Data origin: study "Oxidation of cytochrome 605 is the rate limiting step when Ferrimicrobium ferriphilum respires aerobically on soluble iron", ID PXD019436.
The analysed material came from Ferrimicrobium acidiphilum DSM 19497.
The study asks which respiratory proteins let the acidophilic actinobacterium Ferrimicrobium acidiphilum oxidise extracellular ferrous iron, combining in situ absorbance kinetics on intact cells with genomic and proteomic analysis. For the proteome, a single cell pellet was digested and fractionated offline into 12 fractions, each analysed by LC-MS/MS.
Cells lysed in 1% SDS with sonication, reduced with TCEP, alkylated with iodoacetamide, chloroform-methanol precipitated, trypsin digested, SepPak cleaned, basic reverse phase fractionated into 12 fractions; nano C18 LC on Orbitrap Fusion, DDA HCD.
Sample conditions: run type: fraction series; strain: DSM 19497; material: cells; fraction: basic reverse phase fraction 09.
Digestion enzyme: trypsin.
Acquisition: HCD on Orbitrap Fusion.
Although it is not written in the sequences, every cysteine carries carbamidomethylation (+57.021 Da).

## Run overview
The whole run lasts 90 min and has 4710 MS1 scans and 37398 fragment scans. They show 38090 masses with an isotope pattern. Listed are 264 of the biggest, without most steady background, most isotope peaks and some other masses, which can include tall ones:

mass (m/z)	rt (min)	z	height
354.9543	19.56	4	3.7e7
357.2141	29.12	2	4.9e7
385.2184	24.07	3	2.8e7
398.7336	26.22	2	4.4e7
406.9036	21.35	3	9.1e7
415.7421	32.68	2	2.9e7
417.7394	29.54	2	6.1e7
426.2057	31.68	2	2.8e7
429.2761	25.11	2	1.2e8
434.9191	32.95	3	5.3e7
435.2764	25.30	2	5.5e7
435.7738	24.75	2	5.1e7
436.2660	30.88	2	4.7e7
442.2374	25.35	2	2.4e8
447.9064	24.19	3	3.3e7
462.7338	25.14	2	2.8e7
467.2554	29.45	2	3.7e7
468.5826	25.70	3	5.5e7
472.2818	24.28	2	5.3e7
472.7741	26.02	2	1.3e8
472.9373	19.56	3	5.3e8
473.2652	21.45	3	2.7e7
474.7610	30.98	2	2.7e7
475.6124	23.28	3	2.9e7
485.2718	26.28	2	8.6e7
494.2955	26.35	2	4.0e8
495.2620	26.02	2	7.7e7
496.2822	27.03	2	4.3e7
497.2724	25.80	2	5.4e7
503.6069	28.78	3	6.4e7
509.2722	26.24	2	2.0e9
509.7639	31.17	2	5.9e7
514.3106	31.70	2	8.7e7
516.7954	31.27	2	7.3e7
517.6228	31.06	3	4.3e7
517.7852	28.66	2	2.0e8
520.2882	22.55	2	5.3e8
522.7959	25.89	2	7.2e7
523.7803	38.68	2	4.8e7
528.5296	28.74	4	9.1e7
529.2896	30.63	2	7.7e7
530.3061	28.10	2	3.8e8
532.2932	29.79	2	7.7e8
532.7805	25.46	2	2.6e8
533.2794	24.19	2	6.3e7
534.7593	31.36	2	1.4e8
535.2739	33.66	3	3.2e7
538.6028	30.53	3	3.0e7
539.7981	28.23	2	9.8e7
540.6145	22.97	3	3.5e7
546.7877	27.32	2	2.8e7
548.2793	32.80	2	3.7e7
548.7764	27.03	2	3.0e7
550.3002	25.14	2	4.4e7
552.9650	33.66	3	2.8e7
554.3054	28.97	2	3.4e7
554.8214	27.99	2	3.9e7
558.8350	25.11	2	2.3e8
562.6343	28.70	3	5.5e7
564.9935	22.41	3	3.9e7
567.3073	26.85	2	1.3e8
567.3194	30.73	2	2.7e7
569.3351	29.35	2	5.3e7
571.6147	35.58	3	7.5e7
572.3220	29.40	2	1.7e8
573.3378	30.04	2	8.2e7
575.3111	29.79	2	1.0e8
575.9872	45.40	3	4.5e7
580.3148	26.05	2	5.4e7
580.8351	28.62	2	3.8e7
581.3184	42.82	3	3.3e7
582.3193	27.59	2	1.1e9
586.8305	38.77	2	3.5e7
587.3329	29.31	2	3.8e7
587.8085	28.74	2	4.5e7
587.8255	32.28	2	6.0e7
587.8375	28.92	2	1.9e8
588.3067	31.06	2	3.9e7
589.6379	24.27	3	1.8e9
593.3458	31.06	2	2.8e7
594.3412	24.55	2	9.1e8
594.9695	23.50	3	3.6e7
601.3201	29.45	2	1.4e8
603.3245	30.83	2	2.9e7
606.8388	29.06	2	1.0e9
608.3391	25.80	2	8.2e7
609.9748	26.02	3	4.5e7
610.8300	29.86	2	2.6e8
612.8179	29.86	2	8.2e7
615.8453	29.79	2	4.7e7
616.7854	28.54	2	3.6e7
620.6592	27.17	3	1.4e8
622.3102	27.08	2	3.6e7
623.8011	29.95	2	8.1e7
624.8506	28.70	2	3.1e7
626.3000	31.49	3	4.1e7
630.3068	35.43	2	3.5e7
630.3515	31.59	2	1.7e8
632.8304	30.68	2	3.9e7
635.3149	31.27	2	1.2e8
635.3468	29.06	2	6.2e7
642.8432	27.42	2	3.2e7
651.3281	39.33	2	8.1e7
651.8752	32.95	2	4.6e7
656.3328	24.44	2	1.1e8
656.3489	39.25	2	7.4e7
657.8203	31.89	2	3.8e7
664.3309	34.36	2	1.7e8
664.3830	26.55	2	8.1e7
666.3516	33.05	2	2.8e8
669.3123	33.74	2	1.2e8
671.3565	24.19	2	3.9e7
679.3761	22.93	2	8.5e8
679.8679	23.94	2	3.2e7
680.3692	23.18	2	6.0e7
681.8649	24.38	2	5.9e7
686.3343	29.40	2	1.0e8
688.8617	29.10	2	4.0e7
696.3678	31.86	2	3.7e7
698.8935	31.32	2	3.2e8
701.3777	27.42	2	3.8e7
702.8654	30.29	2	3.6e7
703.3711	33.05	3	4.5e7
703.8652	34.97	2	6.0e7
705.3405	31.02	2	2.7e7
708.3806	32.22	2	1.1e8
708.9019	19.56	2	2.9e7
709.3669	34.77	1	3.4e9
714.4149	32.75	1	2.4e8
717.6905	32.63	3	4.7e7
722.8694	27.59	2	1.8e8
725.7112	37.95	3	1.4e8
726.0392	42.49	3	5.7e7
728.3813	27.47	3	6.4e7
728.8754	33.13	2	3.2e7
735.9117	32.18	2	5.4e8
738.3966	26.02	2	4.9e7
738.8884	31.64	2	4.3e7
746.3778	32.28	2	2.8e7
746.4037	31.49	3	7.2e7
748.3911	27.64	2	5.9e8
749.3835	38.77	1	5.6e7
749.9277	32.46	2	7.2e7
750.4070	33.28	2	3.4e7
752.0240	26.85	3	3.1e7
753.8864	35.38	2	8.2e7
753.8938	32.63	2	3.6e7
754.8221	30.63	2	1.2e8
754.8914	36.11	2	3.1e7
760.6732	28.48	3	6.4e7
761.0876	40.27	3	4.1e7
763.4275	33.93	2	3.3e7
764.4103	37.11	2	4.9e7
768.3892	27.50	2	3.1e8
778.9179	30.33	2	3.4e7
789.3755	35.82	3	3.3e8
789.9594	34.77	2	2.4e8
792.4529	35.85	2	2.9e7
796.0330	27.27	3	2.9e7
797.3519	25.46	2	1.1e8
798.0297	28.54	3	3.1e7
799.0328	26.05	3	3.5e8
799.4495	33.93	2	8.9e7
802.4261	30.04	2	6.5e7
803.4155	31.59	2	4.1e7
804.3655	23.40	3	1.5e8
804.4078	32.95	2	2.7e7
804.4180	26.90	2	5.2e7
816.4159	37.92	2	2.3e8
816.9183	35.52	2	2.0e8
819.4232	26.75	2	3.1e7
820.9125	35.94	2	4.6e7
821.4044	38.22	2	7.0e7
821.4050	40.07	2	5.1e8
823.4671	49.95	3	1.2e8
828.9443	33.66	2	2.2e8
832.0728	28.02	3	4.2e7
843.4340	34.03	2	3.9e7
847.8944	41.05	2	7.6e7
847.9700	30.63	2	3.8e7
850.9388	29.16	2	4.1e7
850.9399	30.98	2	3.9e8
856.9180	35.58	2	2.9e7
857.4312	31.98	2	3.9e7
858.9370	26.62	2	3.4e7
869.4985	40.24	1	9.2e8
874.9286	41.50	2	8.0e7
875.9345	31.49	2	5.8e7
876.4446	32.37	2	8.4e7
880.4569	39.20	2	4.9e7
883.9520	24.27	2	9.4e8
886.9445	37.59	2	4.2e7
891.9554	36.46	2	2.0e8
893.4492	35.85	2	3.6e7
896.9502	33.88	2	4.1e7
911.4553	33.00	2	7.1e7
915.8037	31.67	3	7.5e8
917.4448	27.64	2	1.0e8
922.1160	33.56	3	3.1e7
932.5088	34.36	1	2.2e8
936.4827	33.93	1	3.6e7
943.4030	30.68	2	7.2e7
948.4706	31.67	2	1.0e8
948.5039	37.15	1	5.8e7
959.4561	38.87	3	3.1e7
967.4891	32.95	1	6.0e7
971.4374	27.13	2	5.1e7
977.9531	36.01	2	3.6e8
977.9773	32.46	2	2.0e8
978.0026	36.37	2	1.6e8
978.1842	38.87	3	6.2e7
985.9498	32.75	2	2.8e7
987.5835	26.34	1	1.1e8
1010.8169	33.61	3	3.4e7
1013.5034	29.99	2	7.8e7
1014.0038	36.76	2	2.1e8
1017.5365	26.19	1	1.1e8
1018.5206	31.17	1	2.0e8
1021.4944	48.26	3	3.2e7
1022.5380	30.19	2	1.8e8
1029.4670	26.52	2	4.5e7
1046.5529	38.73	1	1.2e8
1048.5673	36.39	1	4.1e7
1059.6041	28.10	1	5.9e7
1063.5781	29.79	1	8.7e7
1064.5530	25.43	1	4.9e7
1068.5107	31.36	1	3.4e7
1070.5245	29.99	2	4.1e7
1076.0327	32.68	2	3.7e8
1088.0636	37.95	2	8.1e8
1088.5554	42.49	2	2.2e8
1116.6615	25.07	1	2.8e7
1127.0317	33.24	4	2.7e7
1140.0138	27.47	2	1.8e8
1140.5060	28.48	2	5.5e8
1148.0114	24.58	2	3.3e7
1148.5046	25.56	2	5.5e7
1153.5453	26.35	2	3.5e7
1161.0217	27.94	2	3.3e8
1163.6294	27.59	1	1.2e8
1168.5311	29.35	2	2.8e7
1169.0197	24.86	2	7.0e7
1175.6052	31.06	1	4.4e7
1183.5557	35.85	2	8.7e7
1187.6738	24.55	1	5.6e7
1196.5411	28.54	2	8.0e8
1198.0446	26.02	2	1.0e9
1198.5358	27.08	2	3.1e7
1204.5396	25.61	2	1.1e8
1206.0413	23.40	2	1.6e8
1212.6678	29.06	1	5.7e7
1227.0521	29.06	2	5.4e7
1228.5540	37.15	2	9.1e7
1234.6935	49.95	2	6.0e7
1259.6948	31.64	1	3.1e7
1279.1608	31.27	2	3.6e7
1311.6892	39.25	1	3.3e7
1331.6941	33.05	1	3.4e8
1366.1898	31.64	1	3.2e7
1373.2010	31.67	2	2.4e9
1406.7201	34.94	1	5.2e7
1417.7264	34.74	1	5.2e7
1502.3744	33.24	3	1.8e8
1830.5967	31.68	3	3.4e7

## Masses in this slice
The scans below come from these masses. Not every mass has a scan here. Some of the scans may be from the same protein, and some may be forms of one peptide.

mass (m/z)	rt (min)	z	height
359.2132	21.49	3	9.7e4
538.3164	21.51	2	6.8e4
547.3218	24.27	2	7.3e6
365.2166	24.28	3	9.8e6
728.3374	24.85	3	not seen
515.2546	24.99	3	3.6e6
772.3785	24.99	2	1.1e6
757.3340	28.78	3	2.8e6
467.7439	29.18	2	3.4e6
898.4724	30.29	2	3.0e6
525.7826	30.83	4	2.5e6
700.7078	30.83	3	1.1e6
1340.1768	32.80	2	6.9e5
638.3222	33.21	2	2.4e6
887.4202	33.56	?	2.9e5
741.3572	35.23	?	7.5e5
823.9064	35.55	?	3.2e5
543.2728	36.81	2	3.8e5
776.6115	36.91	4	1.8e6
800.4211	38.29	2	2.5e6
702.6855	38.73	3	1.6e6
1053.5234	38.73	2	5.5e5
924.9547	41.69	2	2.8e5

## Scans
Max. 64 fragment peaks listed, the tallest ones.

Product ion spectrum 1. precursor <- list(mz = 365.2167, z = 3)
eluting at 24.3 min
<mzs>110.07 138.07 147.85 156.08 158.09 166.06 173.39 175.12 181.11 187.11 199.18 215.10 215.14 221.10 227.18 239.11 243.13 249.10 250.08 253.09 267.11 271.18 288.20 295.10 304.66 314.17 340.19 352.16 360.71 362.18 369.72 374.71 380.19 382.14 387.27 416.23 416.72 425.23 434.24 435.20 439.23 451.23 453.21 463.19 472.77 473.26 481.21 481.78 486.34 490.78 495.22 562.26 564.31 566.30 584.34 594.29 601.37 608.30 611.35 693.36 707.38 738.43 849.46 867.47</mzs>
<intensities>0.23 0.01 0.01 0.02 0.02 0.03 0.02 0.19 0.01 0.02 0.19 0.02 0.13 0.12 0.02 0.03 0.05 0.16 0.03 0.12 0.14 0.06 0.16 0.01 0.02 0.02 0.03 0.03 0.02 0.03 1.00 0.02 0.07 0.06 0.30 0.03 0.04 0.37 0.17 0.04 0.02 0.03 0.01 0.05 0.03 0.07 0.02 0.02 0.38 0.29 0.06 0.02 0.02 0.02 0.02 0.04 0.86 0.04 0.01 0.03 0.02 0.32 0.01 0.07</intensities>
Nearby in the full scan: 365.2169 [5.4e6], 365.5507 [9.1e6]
Proposed peptides: {"LLEHDVVLR": "very high, 99%"}
Protein: Pup--protein ligase (pafA, A0A0D8FXC5)
Fragment assignments: imm H = 110.07 | y1-NH3 = 158.09 | y1 = 175.12 | internal DV-CO = 187.11 | a2 = 199.18 | internal DV = 215.10 | internal LE-CO = 215.14 | b2 = 227.18 | internal EH-CO = 239.11 | internal LE = 243.13 | internal EH-H2O = 249.10 | internal HD = 253.09 | internal EH = 267.11 | y2-NH3 = 271.18 | y2 = 288.20 | b5++ = 304.66 | internal DVV = 314.17 | internal HDV = 352.16 | y6-H2O++ = 360.71 | internal LEH-H2O = 362.18 | y6++ = 369.72 | internal LEH = 380.19 | internal EHD = 382.14 | y3 = 387.27 | y7-H2O++ = 425.23 | y7++ = 434.24 | internal HDVV = 451.23 | internal EHDV = 481.21 | y8-H2O++ = 481.78 | y4 = 486.34 | y8++ = 490.78 | internal LEHD = 495.22 | y5-NH3 = 584.34 | y5 = 601.37 | b5 = 608.30 | b6 = 707.38 | y6 = 738.43 | y7-H2O = 849.46 | y7 = 867.47

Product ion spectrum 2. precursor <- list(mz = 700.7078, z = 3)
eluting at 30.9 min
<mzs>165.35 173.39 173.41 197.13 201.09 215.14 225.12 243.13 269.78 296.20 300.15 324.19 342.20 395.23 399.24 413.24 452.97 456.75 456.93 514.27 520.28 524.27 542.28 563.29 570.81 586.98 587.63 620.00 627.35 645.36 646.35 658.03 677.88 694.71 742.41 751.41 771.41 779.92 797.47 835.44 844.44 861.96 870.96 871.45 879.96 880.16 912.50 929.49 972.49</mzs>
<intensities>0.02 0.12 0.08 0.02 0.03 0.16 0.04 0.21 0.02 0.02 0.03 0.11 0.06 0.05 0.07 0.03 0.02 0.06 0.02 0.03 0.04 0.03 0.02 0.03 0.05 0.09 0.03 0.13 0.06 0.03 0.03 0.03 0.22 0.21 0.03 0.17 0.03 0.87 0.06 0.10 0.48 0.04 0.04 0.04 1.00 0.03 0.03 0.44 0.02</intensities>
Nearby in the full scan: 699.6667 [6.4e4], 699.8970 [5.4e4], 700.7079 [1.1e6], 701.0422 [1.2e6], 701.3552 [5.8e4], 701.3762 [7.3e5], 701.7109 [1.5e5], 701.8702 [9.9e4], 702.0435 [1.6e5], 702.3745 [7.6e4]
Proposed peptides: {"ELVAEGFTLIDDKPRPGSR": "very high, 99%"}
Protein: VOC domain-containing protein (FEAC_16490, A0A0D8FUD0)
Fragment assignments: internal AE = 201.09 | a2 = 215.14 | b2-H2O = 225.12 | b2 = 243.13 | internal VAE = 300.15 | b3-H2O = 324.19 | b3 = 342.20 | b4-H2O = 395.23 | y7++ = 399.24 | b4 = 413.24 | y8++ = 456.75 | y9++ = 514.27 | b5-H2O = 524.27 | b5 = 542.28 | y10++ = 570.81 | y16+++ = 586.98 | y17+++ = 620.00 | y11++ = 627.35 | y12++ = 677.88 | p-H2O+++ = 694.71 | y13-H2O++ = 742.41 | y13++ = 751.41 | y14++ = 779.92 | y7 = 797.47 | y15-H2O++ = 835.44 | y15++ = 844.44 | y16-H2O++ = 870.96 | y16-NH3++ = 871.45 | y16++ = 879.96 | y8 = 912.50 | y17++ = 929.49

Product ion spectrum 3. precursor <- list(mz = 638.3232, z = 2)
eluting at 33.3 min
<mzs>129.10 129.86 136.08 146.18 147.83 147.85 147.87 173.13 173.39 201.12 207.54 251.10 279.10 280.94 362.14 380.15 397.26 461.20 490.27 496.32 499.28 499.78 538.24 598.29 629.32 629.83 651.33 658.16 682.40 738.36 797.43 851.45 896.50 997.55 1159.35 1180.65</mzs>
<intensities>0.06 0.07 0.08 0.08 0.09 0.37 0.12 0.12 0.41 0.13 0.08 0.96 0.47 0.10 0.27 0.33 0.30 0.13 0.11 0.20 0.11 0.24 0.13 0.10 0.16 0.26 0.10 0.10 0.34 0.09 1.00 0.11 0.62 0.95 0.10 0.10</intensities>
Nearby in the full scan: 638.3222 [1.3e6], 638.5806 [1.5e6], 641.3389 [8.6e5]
Proposed peptides: {"DYTVDWVHLK": "very high, 99%"}
Protein: Pup--protein ligase (pafA, A0A0D8FXC5)
Fragment assignments: y1-H2O = 129.10 | imm Y = 136.08 | internal TV-CO = 173.13 | internal TV = 201.12 | a2 = 251.10 | b2 = 279.10 | b3-H2O = 362.14 | b3 = 380.15 | y3 = 397.26 | b4-H2O = 461.20 | y8-H2O++ = 490.27 | y4 = 496.32 | y8++ = 499.28 | internal DWVH = 538.24 | p-H2O++ = 629.32 | y5 = 682.40 | y6 = 797.43 | y7 = 896.50 | y8 = 997.55

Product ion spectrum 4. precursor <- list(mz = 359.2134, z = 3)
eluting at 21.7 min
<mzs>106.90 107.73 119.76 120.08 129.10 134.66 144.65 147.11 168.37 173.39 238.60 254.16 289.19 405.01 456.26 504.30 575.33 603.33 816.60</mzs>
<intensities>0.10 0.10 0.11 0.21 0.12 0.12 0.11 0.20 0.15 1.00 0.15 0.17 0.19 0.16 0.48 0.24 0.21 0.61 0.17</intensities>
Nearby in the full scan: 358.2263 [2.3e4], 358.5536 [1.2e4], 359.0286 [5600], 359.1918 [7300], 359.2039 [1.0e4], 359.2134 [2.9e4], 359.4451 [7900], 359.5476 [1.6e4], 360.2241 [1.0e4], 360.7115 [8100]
Proposed peptides: {"LRGEFIAAAK": "high, 90%"}
Protein: Pup--protein ligase (pafA, A0A0D8FXC5)
Fragment assignments: imm F = 120.08 | y1-H2O = 129.10 | y1 = 147.11 | y3 = 289.19 | b4 = 456.26 | a5 = 575.33 | b5 = 603.33

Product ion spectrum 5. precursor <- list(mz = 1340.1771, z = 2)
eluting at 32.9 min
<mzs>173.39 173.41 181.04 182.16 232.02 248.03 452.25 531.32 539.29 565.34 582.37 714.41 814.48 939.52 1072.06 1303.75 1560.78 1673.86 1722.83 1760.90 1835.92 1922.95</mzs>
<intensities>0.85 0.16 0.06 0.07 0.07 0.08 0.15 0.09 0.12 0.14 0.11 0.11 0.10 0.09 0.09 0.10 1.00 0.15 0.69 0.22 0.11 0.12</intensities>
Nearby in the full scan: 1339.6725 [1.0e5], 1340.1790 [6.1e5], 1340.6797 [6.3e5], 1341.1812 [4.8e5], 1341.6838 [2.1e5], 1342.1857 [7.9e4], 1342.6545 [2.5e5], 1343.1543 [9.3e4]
Proposed peptides: unidentified

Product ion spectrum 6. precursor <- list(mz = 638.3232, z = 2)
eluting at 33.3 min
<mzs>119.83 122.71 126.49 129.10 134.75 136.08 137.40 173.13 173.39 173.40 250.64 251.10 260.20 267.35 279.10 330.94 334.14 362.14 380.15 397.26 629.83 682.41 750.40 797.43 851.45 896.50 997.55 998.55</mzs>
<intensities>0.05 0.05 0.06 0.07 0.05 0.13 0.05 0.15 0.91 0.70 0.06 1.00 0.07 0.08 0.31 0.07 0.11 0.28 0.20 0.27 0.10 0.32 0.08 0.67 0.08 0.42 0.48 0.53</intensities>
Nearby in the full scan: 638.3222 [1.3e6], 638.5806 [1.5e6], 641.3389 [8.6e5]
The same precursor as scan 3 and at about the same time. Shared peaks include that scan's b2, b3, y3, y5, y6, y7 and y8.
Proposed peptides: {"DYTVDWVHLK": "very high, 99%"}
Protein: Pup--protein ligase (pafA, A0A0D8FXC5)
Fragment assignments: y1-H2O = 129.10 | imm Y = 136.08 | a2 = 251.10 | y2 = 260.20 | b2 = 279.10 | b3-H2O = 362.14 | b3 = 380.15 | y3 = 397.26 | y5 = 682.41 | y6 = 797.43 | y7 = 896.50 | y8 = 997.55 | y8 isotope = 998.55

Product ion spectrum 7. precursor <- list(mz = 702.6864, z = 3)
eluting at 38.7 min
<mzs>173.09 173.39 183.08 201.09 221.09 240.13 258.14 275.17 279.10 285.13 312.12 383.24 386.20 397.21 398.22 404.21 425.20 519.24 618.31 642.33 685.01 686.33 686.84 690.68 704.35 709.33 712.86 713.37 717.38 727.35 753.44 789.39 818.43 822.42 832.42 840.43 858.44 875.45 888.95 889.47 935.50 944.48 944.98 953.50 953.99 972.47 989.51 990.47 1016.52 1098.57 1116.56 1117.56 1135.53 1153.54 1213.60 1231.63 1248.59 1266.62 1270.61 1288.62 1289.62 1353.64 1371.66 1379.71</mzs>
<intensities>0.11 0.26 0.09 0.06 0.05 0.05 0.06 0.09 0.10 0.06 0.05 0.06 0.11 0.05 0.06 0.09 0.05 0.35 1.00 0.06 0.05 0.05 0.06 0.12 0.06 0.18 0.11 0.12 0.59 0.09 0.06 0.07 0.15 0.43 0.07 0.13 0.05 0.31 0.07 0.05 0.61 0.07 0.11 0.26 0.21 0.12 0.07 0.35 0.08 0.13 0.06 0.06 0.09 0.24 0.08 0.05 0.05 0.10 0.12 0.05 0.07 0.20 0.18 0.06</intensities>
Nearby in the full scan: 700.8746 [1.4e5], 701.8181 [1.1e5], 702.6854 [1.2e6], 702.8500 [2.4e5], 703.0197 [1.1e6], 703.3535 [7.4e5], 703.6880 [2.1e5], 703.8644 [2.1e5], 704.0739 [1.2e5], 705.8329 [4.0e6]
Proposed peptides: {"EAQ[+0.9840]LFHILYDGTVVDEQK": "very high, 99%"}
Protein: Proteasome subunit alpha 2 (prcA2, A0A0D8FY35)
Fragment assignments: a2 = 173.09 | b2-H2O = 183.08 | b2 = 201.09 | y2-NH3 = 258.14 | y2 = 275.17 | internal YD = 279.10 | internal FH = 285.13 | b3-H2O = 312.12 | y3-H2O = 386.20 | internal LFH = 398.22 | y3 = 404.21 | b4-H2O = 425.20 | y4 = 519.24 | y5 = 618.31 | b12-H2O++ = 686.33 | b12-H2O++ isotope = 686.84 | b6-H2O = 709.33 | y6 = 717.38 | b6 = 727.35 | y7 = 818.43 | b7-H2O = 822.42 | y14++ = 832.42 | b7 = 840.43 | y8 = 875.45 | y15++ = 888.95 | b8-H2O = 935.50 | y16-H2O++ = 944.48 | y16-NH3++ = 944.98 | b8 = 953.50 | y9-H2O = 972.47 | y9 = 990.47 | b9-H2O = 1098.57 | b9 = 1116.56 | b9 isotope = 1117.56 | y10-H2O = 1135.53 | y10 = 1153.54 | b10-H2O = 1213.60 | y11 = 1266.62 | b11-H2O = 1270.61 | b11 = 1288.62 | b11 isotope = 1289.62 | b12-H2O = 1371.66 | y12 = 1379.71

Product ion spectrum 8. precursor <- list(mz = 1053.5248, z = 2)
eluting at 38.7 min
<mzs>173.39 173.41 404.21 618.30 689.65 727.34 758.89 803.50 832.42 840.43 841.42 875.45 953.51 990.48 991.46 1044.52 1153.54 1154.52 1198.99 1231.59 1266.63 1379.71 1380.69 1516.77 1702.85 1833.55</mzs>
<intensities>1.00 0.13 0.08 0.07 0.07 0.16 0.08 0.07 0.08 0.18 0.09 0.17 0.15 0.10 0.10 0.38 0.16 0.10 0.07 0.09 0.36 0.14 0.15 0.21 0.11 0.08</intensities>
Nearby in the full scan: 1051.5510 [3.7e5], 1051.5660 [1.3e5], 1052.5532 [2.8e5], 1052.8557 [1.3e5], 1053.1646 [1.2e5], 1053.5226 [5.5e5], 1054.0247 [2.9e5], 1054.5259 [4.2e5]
The same neutral mass as scan 7, at another charge and at about the same time. Shared peaks include scan 7's y3, y5, y8, y9, y10, y11, y12 and y14++.
Proposed peptides: {"EAQ[+0.9840]LFHILYDGTVVDEQK": "high, 95%"}
Protein: Proteasome subunit alpha 2 (prcA2, A0A0D8FY35)
Fragment assignments: y3 = 404.21 | y5 = 618.30 | b6 = 727.34 | y13++ = 758.89 | y14++ = 832.42 | b7 = 840.43 | y8 = 875.45 | b8 = 953.51 | y9 = 990.48 | p-H2O++ = 1044.52 | y10 = 1153.54 | b10 = 1231.59 | y11 = 1266.63 | y12 = 1379.71 | y13 = 1516.77 | b15 = 1702.85

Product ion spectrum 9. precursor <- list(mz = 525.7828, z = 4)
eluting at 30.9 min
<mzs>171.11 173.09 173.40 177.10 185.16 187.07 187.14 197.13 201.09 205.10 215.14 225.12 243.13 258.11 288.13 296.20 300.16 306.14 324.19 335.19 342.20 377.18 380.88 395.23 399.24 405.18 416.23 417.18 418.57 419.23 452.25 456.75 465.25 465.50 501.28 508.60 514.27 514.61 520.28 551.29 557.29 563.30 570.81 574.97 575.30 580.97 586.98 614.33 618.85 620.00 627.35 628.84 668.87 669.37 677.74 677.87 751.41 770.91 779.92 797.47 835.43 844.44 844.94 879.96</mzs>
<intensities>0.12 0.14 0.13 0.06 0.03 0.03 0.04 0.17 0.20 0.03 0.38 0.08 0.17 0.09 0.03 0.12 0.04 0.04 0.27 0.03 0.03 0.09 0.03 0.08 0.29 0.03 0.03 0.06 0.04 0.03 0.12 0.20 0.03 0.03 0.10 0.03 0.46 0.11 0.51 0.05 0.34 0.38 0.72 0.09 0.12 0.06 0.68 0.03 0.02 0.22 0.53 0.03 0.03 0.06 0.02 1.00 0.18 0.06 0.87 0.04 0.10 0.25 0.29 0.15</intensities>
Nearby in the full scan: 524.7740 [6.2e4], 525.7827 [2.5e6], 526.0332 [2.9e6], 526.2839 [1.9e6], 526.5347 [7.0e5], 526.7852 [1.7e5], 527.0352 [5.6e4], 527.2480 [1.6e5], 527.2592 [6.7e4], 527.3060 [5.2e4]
Same neutral mass as scan 2, at another charge and at about the same time. The peaks in common include that scan's y11++, y12++, y13++, y14++, y15++, y16++, y16+++ and y17+++.
Proposed peptides: {"ELVAEGFTLIDDKPRPGSR": "very high, 99%"}
Protein: VOC domain-containing protein (FEAC_16490, A0A0D8FUD0)
Fragment assignments: internal VA = 171.11 | internal AE-CO = 173.09 | internal GF-CO = 177.10 | internal EG = 187.07 | internal AE = 201.09 | internal GF = 205.10 | a2 = 215.14 | b2-H2O = 225.12 | b2 = 243.13 | internal AEG = 258.11 | internal GFT-H2O = 288.13 | internal VAE = 300.16 | internal GFT = 306.14 | b3-H2O = 324.19 | y6++ = 335.19 | b3 = 342.20 | y10+++ = 380.88 | b4-H2O = 395.23 | y7++ = 399.24 | internal AEGF = 405.18 | y4 = 416.23 | y11+++ = 418.57 | internal GFTL = 419.23 | y12+++ = 452.25 | y8++ = 456.75 | y17++++ = 465.25 | y17++++ isotope = 465.50 | y13+++ = 501.28 | y9++ = 514.27 | y14+++ = 520.28 | y15+++ = 563.30 | y10++ = 570.81 | y16+++ = 586.98 | y17+++ = 620.00 | y11++ = 627.35 | y12-H2O++ = 668.87 | y12++ = 677.87 | y13++ = 751.41 | y14-H2O++ = 770.91 | y14++ = 779.92 | y7 = 797.47 | y15-H2O++ = 835.43 | y15++ = 844.44 | y15++ isotope = 844.94 | y16++ = 879.96

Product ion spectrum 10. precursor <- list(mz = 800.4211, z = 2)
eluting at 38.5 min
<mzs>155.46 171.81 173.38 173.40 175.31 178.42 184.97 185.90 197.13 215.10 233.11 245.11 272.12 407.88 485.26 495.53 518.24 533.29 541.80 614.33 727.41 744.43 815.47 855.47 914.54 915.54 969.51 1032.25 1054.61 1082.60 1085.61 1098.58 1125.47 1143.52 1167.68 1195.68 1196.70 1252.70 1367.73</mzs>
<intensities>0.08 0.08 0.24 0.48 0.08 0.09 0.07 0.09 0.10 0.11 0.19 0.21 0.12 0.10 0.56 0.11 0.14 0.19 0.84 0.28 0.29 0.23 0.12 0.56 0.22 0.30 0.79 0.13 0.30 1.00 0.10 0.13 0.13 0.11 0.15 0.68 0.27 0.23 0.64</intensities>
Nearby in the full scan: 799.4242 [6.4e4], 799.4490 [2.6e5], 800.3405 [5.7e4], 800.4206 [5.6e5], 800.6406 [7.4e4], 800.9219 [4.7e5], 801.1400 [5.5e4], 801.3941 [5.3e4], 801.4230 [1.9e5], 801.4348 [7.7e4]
Proposed peptides: {"RIAGSELQNLLGDVD": "very high, 99%"}
Protein: Proteasome subunit alpha 2 (prcA2, A0A0D8FY35)
Fragment assignments: y2-H2O = 215.10 | y2 = 233.11 | internal GDV = 272.12 | b9++ = 485.26 | y5 = 518.24 | b10-NH3++ = 533.29 | b10++ = 541.80 | b6 = 614.33 | b7 = 727.41 | b8 = 855.47 | b9 = 969.51 | a10 = 1054.61 | b10 = 1082.60 | a11 = 1167.68 | b11 = 1195.68 | b12 = 1252.70 | b13 = 1367.73

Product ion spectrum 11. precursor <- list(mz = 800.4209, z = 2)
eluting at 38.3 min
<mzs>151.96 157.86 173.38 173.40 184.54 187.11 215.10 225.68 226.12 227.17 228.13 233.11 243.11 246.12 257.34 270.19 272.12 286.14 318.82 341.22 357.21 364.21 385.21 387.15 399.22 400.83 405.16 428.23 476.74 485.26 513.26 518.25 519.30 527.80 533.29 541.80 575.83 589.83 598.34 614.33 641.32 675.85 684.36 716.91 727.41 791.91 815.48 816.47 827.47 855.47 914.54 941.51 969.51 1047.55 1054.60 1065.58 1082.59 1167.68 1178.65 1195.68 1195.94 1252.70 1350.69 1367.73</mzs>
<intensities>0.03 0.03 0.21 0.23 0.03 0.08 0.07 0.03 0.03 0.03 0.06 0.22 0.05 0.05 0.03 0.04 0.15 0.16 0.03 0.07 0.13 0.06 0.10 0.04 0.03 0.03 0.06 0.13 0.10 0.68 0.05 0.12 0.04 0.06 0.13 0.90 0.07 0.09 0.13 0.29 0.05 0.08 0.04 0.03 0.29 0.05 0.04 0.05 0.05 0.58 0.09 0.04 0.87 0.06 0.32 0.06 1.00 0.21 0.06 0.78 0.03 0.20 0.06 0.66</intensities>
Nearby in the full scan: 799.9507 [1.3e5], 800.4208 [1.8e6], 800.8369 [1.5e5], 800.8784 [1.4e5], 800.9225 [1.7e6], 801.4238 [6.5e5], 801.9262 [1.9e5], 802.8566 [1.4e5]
The same precursor as scan 10 and at about the same time. Recurring here: that scan's b9++, b10, b10++, b11, b12, b13, y2 and y5.
Proposed peptides: {"RIAGSELQNLLGDVD": "very high, 99%"}
Protein: Proteasome subunit alpha 2 (prcA2, A0A0D8FY35)
Fragment assignments: y2-H2O = 215.10 | internal LL = 227.17 | internal NL = 228.13 | y2 = 233.11 | internal QN = 243.11 | b2 = 270.19 | internal GDV = 272.12 | internal LGD = 286.14 | b7++ = 364.21 | internal LGDV = 385.21 | y4-H2O = 387.15 | internal LLGD = 399.22 | y4 = 405.16 | b8++ = 428.23 | b9-NH3++ = 476.74 | b9++ = 485.26 | y5 = 518.25 | b10-NH3++ = 533.29 | b10++ = 541.80 | b11-NH3++ = 589.83 | b11++ = 598.34 | b6 = 614.33 | b13-NH3++ = 675.85 | b13++ = 684.36 | b7 = 727.41 | p-NH3++ = 791.91 | a8 = 827.47 | b8 = 855.47 | a9 = 941.51 | b9 = 969.51 | a10 = 1054.60 | b10-NH3 = 1065.58 | b10 = 1082.59 | a11 = 1167.68 | b11-NH3 = 1178.65 | b11 = 1195.68 | b12 = 1252.70 | b13-NH3 = 1350.69 | b13 = 1367.73

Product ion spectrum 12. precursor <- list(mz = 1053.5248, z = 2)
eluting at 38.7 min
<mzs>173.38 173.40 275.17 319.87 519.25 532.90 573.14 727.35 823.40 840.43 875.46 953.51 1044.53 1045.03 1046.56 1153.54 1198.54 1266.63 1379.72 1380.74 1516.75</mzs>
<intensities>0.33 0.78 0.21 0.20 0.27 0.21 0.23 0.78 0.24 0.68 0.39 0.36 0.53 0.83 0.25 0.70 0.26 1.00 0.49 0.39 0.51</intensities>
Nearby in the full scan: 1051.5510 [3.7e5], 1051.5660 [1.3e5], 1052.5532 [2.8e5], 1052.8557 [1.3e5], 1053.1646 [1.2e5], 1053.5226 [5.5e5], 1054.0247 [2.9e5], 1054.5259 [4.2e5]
Same precursor as scan 8 and at about the same time. Shared peaks include that scan's b6, b7, b8, y8, y10, y11, y12 and y13.
Proposed peptides: {"EAQ[+0.9840]LFHILYDGTVVDEQK": "high, 85%"}
Protein: Proteasome subunit alpha 2 (prcA2, A0A0D8FY35)
Fragment assignments: y2 = 275.17 | y4 = 519.25 | b6 = 727.35 | b7-NH3 = 823.40 | b7 = 840.43 | y8 = 875.46 | b8 = 953.51 | p-H2O++ = 1044.53 | p-NH3++ = 1045.03 | y10 = 1153.54 | y11 = 1266.63 | y12 = 1379.72 | y13 = 1516.75

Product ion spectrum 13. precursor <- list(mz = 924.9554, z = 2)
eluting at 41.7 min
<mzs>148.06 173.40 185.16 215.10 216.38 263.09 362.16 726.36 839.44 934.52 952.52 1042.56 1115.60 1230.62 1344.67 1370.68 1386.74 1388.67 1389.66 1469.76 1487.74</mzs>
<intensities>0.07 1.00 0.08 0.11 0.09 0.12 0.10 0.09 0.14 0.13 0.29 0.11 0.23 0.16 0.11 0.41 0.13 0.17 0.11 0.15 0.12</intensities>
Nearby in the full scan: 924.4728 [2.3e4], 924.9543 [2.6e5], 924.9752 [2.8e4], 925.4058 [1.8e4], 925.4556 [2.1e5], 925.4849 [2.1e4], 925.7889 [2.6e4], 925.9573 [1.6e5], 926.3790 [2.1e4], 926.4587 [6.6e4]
Proposed peptides: {"EAQLFHILYDGTVVDE": "very high, 99%"}
Protein: Proteasome subunit alpha 2 (prcA2, A0A0D8FY35)
Fragment assignments: y1 = 148.06 | internal VD = 215.10 | y2 = 263.09 | y3 = 362.16 | b6 = 726.36 | b7 = 839.44 | b8-H2O = 934.52 | b8 = 952.52 | b9 = 1115.60 | b10 = 1230.62 | b12-H2O = 1370.68 | b12 = 1388.67 | y12-H2O = 1389.66 | b13-H2O = 1469.76 | b13 = 1487.74

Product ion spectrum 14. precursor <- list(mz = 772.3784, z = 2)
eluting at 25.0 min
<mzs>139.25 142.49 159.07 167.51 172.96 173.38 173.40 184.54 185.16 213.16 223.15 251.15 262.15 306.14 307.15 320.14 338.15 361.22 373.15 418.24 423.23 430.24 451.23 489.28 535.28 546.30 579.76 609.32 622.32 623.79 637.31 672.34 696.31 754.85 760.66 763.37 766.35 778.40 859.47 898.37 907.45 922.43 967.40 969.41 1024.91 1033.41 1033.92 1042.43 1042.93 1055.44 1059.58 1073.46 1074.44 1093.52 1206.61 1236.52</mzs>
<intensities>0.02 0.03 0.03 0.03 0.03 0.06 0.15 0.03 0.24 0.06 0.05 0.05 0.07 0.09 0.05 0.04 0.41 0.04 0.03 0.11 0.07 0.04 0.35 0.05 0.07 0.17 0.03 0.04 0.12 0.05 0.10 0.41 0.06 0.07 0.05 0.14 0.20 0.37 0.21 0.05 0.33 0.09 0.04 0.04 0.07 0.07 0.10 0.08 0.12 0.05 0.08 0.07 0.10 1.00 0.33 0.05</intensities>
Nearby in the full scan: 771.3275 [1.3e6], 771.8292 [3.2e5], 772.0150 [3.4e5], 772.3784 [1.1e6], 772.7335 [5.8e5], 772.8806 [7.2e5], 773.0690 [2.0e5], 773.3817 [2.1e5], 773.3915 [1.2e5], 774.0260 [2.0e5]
Proposed peptides: {"AEHIWEGVSSATTR": "very high, 99%"}
Protein: Pup--protein ligase (pafA, A0A0D8FXC5)
Fragment assignments: internal SA = 159.07 | internal HI-CO = 223.15 | internal HI = 251.15 | b3-H2O = 320.14 | b3 = 338.15 | internal WEG = 373.15 | a4 = 423.23 | y4-H2O = 430.24 | b4 = 451.23 | y5 = 535.28 | y6 = 622.32 | b5 = 637.31 | y12++ = 672.34 | p-H2O++ = 763.37 | b6 = 766.35 | y8 = 778.40 | y9 = 907.45 | b8 = 922.43 | y10 = 1093.52 | y11 = 1206.61

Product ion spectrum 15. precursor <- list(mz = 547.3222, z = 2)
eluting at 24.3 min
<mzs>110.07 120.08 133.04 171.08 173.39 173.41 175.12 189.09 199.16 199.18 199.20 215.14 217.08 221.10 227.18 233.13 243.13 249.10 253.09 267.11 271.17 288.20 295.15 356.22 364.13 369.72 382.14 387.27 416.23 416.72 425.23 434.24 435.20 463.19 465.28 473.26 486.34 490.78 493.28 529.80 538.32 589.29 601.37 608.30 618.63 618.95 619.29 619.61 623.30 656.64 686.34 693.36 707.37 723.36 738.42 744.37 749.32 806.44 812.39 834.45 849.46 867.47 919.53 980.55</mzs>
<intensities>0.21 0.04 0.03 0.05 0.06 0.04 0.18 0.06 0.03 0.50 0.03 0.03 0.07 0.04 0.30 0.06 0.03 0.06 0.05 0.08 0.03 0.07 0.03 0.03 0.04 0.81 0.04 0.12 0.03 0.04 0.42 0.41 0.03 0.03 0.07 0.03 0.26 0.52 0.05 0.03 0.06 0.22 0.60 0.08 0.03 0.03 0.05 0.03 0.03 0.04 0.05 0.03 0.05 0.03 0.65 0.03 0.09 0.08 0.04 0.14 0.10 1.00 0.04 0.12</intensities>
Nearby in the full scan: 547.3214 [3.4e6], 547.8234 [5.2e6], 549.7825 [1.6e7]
Same neutral mass as scan 1, in a different charge state and at about the same time. The peaks in common include scan 1's y3, y4, y5, y6, y6++, y7, y7++ and y8++.
Proposed peptides: {"LLEHDVVLR": "very high, 99%"}
Protein: Pup--protein ligase (pafA, A0A0D8FXC5)
Fragment assignments: imm H = 110.07 | y1 = 175.12 | a2 = 199.18 | internal LE-CO = 215.14 | b2 = 227.18 | internal LE = 243.13 | internal EH-H2O = 249.10 | internal HD = 253.09 | internal EH = 267.11 | y2-NH3 = 271.17 | y2 = 288.20 | b3 = 356.22 | internal EHD-H2O = 364.13 | y6++ = 369.72 | internal EHD = 382.14 | y3 = 387.27 | y7-H2O++ = 425.23 | y7++ = 434.24 | a4 = 465.28 | y4 = 486.34 | y8++ = 490.78 | b4 = 493.28 | p-H2O++ = 538.32 | y5 = 601.37 | b5 = 608.30 | b6 = 707.37 | y6 = 738.42 | b7 = 806.44 | y7-H2O = 849.46 | y7 = 867.47 | b8 = 919.53 | y8 = 980.55

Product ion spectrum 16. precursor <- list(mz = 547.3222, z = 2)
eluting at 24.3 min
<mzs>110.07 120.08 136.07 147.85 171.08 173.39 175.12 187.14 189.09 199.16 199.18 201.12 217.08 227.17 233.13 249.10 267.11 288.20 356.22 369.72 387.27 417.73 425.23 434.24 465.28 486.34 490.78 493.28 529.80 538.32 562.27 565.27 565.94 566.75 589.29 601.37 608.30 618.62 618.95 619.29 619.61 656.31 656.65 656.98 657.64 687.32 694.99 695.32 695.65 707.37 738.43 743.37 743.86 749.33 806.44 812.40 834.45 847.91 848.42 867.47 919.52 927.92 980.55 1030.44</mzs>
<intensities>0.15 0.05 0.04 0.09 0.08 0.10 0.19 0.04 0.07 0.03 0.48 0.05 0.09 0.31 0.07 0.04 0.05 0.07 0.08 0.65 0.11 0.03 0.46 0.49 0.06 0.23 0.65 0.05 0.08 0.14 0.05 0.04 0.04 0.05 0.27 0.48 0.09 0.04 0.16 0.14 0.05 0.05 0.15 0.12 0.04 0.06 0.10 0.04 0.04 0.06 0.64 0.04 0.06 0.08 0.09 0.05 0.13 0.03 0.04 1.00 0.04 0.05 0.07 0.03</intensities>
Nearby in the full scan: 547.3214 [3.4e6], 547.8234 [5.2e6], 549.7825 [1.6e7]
The same precursor as scan 15 and at about the same time. Shared peaks include scan 15's y4, y5, y6, y6++, y7, y7++, y8 and y8++.
Proposed peptides: {"LLEHDVVLR": "very high, 99%"}
Protein: Pup--protein ligase (pafA, A0A0D8FXC5)
Fragment assignments: imm H = 110.07 | y1 = 175.12 | a2 = 199.18 | b2 = 227.17 | internal EH-H2O = 249.10 | internal EH = 267.11 | y2 = 288.20 | b3 = 356.22 | y6++ = 369.72 | y3 = 387.27 | y7-H2O++ = 425.23 | y7++ = 434.24 | a4 = 465.28 | y4 = 486.34 | y8++ = 490.78 | b4 = 493.28 | p-H2O++ = 538.32 | y5 = 601.37 | b5 = 608.30 | b6 = 707.37 | y6 = 738.43 | b7 = 806.44 | y7 = 867.47 | b8 = 919.52 | y8 = 980.55

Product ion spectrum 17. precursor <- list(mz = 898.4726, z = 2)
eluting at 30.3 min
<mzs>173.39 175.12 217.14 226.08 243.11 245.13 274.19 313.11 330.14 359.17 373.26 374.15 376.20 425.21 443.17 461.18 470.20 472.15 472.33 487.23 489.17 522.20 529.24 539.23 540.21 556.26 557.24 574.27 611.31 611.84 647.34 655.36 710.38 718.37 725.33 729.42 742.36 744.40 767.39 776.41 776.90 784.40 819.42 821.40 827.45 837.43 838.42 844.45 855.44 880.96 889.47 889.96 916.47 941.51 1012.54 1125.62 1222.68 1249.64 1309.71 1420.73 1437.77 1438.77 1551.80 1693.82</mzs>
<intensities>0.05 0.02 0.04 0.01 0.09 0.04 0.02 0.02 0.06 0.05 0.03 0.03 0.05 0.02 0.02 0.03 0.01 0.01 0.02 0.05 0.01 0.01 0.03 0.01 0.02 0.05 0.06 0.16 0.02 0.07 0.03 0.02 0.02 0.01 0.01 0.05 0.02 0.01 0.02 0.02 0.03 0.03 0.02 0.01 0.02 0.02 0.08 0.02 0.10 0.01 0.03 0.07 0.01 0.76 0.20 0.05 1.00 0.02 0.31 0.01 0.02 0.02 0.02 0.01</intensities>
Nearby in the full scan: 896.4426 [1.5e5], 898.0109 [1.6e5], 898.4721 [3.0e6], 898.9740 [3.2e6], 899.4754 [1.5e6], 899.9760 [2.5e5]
Proposed peptides: {"IMNQSPLAPDQEVVVR": "very high, 99%"}
Protein: Uncharacterized protein (FEAC_23570, A0A0D8FRH0)
Fragment assignments: y1 = 175.12 | a2 = 217.14 | internal NQ = 243.11 | b2 = 245.13 | y2 = 274.19 | internal NQS = 330.14 | b3 = 359.17 | y3 = 373.26 | internal MNQ = 374.15 | internal MNQS = 461.18 | b4-NH3 = 470.20 | y4 = 472.33 | b4 = 487.23 | b5-H2O = 556.26 | b5-NH3 = 557.24 | b5 = 574.27 | y11++ = 611.84 | y12++ = 655.36 | y13-H2O++ = 710.38 | y6 = 729.42 | b7-NH3 = 767.39 | y14++ = 776.41 | b7 = 784.40 | a8 = 827.45 | b8-H2O = 837.43 | b8-NH3 = 838.42 | y7 = 844.45 | b8 = 855.44 | p-H2O++ = 889.47 | p-NH3++ = 889.96 | y8 = 941.51 | y9 = 1012.54 | y10 = 1125.62 | y11 = 1222.68 | y12 = 1309.71 | y13-NH3 = 1420.73 | y13 = 1437.77 | y13 isotope = 1438.77 | y14 = 1551.80

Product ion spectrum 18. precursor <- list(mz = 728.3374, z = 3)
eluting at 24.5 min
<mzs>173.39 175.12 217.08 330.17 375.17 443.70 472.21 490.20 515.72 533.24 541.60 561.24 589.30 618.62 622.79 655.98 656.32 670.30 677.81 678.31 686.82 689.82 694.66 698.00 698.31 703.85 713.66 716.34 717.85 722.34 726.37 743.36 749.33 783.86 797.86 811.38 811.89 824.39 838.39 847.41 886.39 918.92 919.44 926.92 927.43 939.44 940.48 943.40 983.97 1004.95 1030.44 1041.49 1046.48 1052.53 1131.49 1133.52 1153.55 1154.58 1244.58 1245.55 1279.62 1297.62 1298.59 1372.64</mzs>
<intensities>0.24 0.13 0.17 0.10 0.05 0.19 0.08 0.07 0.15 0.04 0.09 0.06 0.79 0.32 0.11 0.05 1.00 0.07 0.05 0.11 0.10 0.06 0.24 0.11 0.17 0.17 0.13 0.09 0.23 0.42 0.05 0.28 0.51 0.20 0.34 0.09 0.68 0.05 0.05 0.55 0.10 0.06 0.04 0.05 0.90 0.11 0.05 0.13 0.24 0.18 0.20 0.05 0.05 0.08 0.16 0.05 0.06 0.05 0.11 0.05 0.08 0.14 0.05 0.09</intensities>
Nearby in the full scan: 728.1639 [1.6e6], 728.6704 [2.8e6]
Proposed peptides: {"TDICAHLQLTSGHCPTTDR": "very high, 99%"}
Protein: FtsX-like permease family protein (FEAC_14960, A0A0D8FUV1)
Fragment assignments: y1 = 175.12 | b2 = 217.08 | b3 = 330.17 | y6++ = 375.17 | y7++ = 443.70 | y8++ = 472.21 | b4 = 490.20 | y9++ = 515.72 | a5 = 533.24 | b5 = 561.24 | y5 = 589.30 | y16+++ = 618.62 | y11++ = 622.79 | y17+++ = 656.32 | y12-H2O++ = 677.81 | y12-NH3++ = 678.31 | y12++ = 686.82 | y18+++ = 694.66 | b13++ = 717.85 | p-H2O+++ = 722.34 | y13++ = 743.36 | y6 = 749.33 | b14++ = 797.86 | b7 = 811.38 | y14++ = 811.89 | y15++ = 847.41 | y7 = 886.39 | y16-NH3++ = 918.92 | y16++ = 927.43 | b8 = 939.44 | y8 = 943.40 | y17++ = 983.97 | b18++ = 1004.95 | y9 = 1030.44 | y18++ = 1041.49 | b9 = 1052.53 | y10 = 1131.49 | y11 = 1244.58 | b12-H2O = 1279.62 | b12 = 1297.62 | y12 = 1372.64

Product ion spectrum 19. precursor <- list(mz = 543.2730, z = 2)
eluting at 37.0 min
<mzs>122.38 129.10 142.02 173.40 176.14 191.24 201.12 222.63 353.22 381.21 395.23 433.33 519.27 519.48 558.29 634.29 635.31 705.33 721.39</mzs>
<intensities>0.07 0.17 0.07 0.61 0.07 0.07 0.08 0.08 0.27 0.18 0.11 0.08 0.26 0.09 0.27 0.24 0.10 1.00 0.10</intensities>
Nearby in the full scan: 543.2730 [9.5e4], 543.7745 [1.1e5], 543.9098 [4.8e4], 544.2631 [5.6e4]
Proposed peptides: {"[-17.0265]-QLGVADSWAR": "high, 90%"}
Protein: Uncharacterized protein (FEAC_23570, A0A0D8FRH0)
Fragment assignments: a4 = 353.22 | b4 = 381.21 | y4 = 519.27 | y5 = 634.29 | y6 = 705.33

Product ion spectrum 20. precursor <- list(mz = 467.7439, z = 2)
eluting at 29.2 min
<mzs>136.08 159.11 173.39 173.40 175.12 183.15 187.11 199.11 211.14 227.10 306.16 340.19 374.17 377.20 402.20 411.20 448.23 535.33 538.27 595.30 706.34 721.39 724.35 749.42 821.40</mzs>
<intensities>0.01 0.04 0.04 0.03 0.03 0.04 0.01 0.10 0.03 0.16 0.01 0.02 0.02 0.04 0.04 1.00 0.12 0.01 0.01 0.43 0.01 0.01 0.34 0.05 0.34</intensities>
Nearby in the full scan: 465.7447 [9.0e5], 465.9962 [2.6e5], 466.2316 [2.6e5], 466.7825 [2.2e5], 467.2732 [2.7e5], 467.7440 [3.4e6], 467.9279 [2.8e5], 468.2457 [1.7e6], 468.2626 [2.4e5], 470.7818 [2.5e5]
Proposed peptides: {"IPEFAAMR": "very high, 99%"}
Protein: FtsX-like permease family protein (FEAC_14960, A0A0D8FUV1)
Fragment assignments: y1 = 175.12 | a2 = 183.15 | internal PE-CO = 199.11 | b2 = 211.14 | internal PE = 227.10 | y2 = 306.16 | b3 = 340.19 | internal PEF = 374.17 | y3 = 377.20 | y7-H2O++ = 402.20 | y7++ = 411.20 | y4 = 448.23 | y5 = 595.30 | y6-H2O = 706.34 | y6 = 724.35 | y7 = 821.40

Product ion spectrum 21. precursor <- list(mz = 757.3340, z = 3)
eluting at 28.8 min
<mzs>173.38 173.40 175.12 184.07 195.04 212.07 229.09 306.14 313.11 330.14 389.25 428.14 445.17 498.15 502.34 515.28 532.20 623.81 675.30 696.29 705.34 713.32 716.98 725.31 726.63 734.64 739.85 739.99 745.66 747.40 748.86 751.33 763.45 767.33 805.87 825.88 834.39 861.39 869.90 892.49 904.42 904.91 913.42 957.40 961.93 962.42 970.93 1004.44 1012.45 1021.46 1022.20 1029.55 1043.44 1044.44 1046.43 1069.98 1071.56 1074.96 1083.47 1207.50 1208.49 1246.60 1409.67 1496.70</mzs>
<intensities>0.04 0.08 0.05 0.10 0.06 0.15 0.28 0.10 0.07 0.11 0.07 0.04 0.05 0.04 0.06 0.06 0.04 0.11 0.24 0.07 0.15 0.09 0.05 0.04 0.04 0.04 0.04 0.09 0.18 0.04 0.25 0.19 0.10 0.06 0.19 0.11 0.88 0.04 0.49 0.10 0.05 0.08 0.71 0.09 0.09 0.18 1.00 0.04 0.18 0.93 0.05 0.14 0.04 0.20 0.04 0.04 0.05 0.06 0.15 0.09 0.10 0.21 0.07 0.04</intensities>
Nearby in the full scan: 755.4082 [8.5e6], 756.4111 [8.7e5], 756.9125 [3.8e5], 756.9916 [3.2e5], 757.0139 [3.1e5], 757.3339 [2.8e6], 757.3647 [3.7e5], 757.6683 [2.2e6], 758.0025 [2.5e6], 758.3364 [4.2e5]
Proposed peptides: {"NNTDSAGNSYGCHENFLTLR": "very high, 99%"}
Protein: Pup--protein ligase (pafA, A0A0D8FXC5)
Fragment assignments: y1 = 175.12 | b2-NH3 = 212.07 | b2 = 229.09 | b3-NH3 = 313.11 | b3 = 330.14 | y3 = 389.25 | b4-NH3 = 428.14 | b4 = 445.17 | y4 = 502.34 | y8++ = 515.28 | b5 = 532.20 | y10++ = 623.81 | y11++ = 705.34 | y12-H2O++ = 739.85 | y12++ = 748.86 | p-H2O+++ = 751.33 | y6 = 763.45 | y13++ = 805.87 | y14-NH3++ = 825.88 | y14++ = 834.39 | y15-NH3++ = 861.39 | y15++ = 869.90 | y7 = 892.49 | y16-H2O++ = 904.42 | y16-NH3++ = 904.91 | y16++ = 913.42 | y17-H2O++ = 961.93 | y17-NH3++ = 962.42 | y17++ = 970.93 | y18-H2O++ = 1012.45 | y18++ = 1021.46 | y8 = 1029.55 | y10 = 1246.60 | y11 = 1409.67 | y12 = 1496.70

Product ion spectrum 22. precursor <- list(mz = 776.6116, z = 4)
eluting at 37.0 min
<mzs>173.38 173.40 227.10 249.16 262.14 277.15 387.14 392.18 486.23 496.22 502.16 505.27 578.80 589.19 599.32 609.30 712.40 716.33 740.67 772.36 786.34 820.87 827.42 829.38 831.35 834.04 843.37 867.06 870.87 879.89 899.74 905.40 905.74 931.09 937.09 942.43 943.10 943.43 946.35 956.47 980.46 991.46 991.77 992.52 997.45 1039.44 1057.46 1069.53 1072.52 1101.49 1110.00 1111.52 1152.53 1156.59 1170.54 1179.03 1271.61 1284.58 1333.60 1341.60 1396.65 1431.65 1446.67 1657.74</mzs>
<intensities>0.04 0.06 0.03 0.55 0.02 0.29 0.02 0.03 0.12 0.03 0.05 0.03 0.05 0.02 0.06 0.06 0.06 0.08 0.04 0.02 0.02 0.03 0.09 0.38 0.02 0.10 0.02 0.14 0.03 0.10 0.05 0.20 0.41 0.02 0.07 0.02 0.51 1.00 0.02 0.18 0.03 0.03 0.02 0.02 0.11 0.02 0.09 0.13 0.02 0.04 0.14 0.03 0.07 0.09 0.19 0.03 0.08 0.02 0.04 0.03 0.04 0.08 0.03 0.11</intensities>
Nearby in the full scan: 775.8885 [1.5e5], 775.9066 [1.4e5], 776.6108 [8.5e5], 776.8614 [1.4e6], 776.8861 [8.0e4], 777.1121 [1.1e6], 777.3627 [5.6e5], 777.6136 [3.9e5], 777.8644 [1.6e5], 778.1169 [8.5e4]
Proposed peptides: {"LYLDVGSHPEYATPECDSLEDLISHDK": "very high, 99%"}
Protein: Pup--protein ligase (pafA, A0A0D8FXC5)
Fragment assignments: internal PE = 227.10 | a2 = 249.16 | y2 = 262.14 | b2 = 277.15 | internal PEC = 387.14 | internal YLD = 392.18 | y4 = 486.23 | internal PECD = 502.16 | b4 = 505.27 | y10++ = 578.80 | internal PECDS = 589.19 | y5 = 599.32 | y6 = 712.40 | y12++ = 716.33 | y14-NH3++ = 820.87 | y7 = 827.42 | y14++ = 829.38 | y22+++ = 834.04 | y23+++ = 867.06 | y15++ = 879.89 | y24+++ = 905.40 | y24+++ isotope = 905.74 | y25+++ = 943.10 | y25+++ isotope = 943.43 | y8 = 956.47 | y26+++ = 997.45 | y19-NH3++ = 1101.49 | y19++ = 1110.00 | y10 = 1156.59 | y11 = 1271.61 | y12 = 1431.65 | y14 = 1657.74

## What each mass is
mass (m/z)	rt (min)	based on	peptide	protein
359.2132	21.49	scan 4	LRGEFIAAAK	pafA
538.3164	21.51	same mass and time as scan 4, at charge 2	LRGEFIAAAK	pafA
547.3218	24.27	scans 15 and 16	LLEHDVVLR	pafA
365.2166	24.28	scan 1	LLEHDVVLR	pafA
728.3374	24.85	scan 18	TDICAHLQLTSGHCPTTDR	FtsX-like permease family protein (A0A0D8FUV1)
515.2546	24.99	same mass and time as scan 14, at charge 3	AEHIWEGVSSATTR	pafA
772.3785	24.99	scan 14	AEHIWEGVSSATTR	pafA
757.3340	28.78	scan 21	NNTDSAGNSYGCHENFLTLR	pafA
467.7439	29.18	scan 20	IPEFAAMR	FtsX-like permease family protein (A0A0D8FUV1)
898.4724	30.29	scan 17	IMNQSPLAPDQEVVVR	Uncharacterized protein (A0A0D8FRH0)
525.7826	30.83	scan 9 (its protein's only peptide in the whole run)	ELVAEGFTLIDDKPRPGSR	VOC domain-containing protein (A0A0D8FUD0) (rests on one peptide)
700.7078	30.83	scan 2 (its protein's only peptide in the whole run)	ELVAEGFTLIDDKPRPGSR	VOC domain-containing protein (A0A0D8FUD0) (rests on one peptide)
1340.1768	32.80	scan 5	unassigned	-
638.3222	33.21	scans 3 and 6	DYTVDWVHLK	pafA
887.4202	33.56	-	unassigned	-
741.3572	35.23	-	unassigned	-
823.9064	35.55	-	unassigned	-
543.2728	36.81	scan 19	[-17.0265]-QLGVADSWAR	Uncharacterized protein (A0A0D8FRH0)
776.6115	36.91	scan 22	LYLDVGSHPEYATPECDSLEDLISHDK	pafA
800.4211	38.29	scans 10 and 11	RIAGSELQNLLGDVD	prcA2
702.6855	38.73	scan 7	EAQ[+0.9840]LFHILYDGTVVDEQK	prcA2
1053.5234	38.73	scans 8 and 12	EAQ[+0.9840]LFHILYDGTVVDEQK	prcA2
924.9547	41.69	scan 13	EAQLFHILYDGTVVDE	prcA2

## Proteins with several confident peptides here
- Scans 1, 3, 4, 6, 14, 15, 16, 21 and 22: 6 peptides of Pup--protein ligase (pafA, A0A0D8FXC5). These scans cover residues 60-86, 117-136, 178-191, 239-247, 405-414 and 419-428 of its 457 residues.
- Scans 7, 8, 10, 11, 12 and 13: 3 peptides of Proteasome subunit alpha 2 (prcA2, A0A0D8FY35). These scans cover residues 133-150 and 214-228 of its 228 residues.
- Scans 17 and 19: 2 peptides of Uncharacterized protein (FEAC_23570, A0A0D8FRH0). These scans cover residues 36-45 and 105-120 of its 294 residues.
- Scans 18 and 20: 2 peptides of FtsX-like permease family protein (FEAC_14960, A0A0D8FUV1). These scans cover residues 124-142 and 936-943 of its 1043 residues.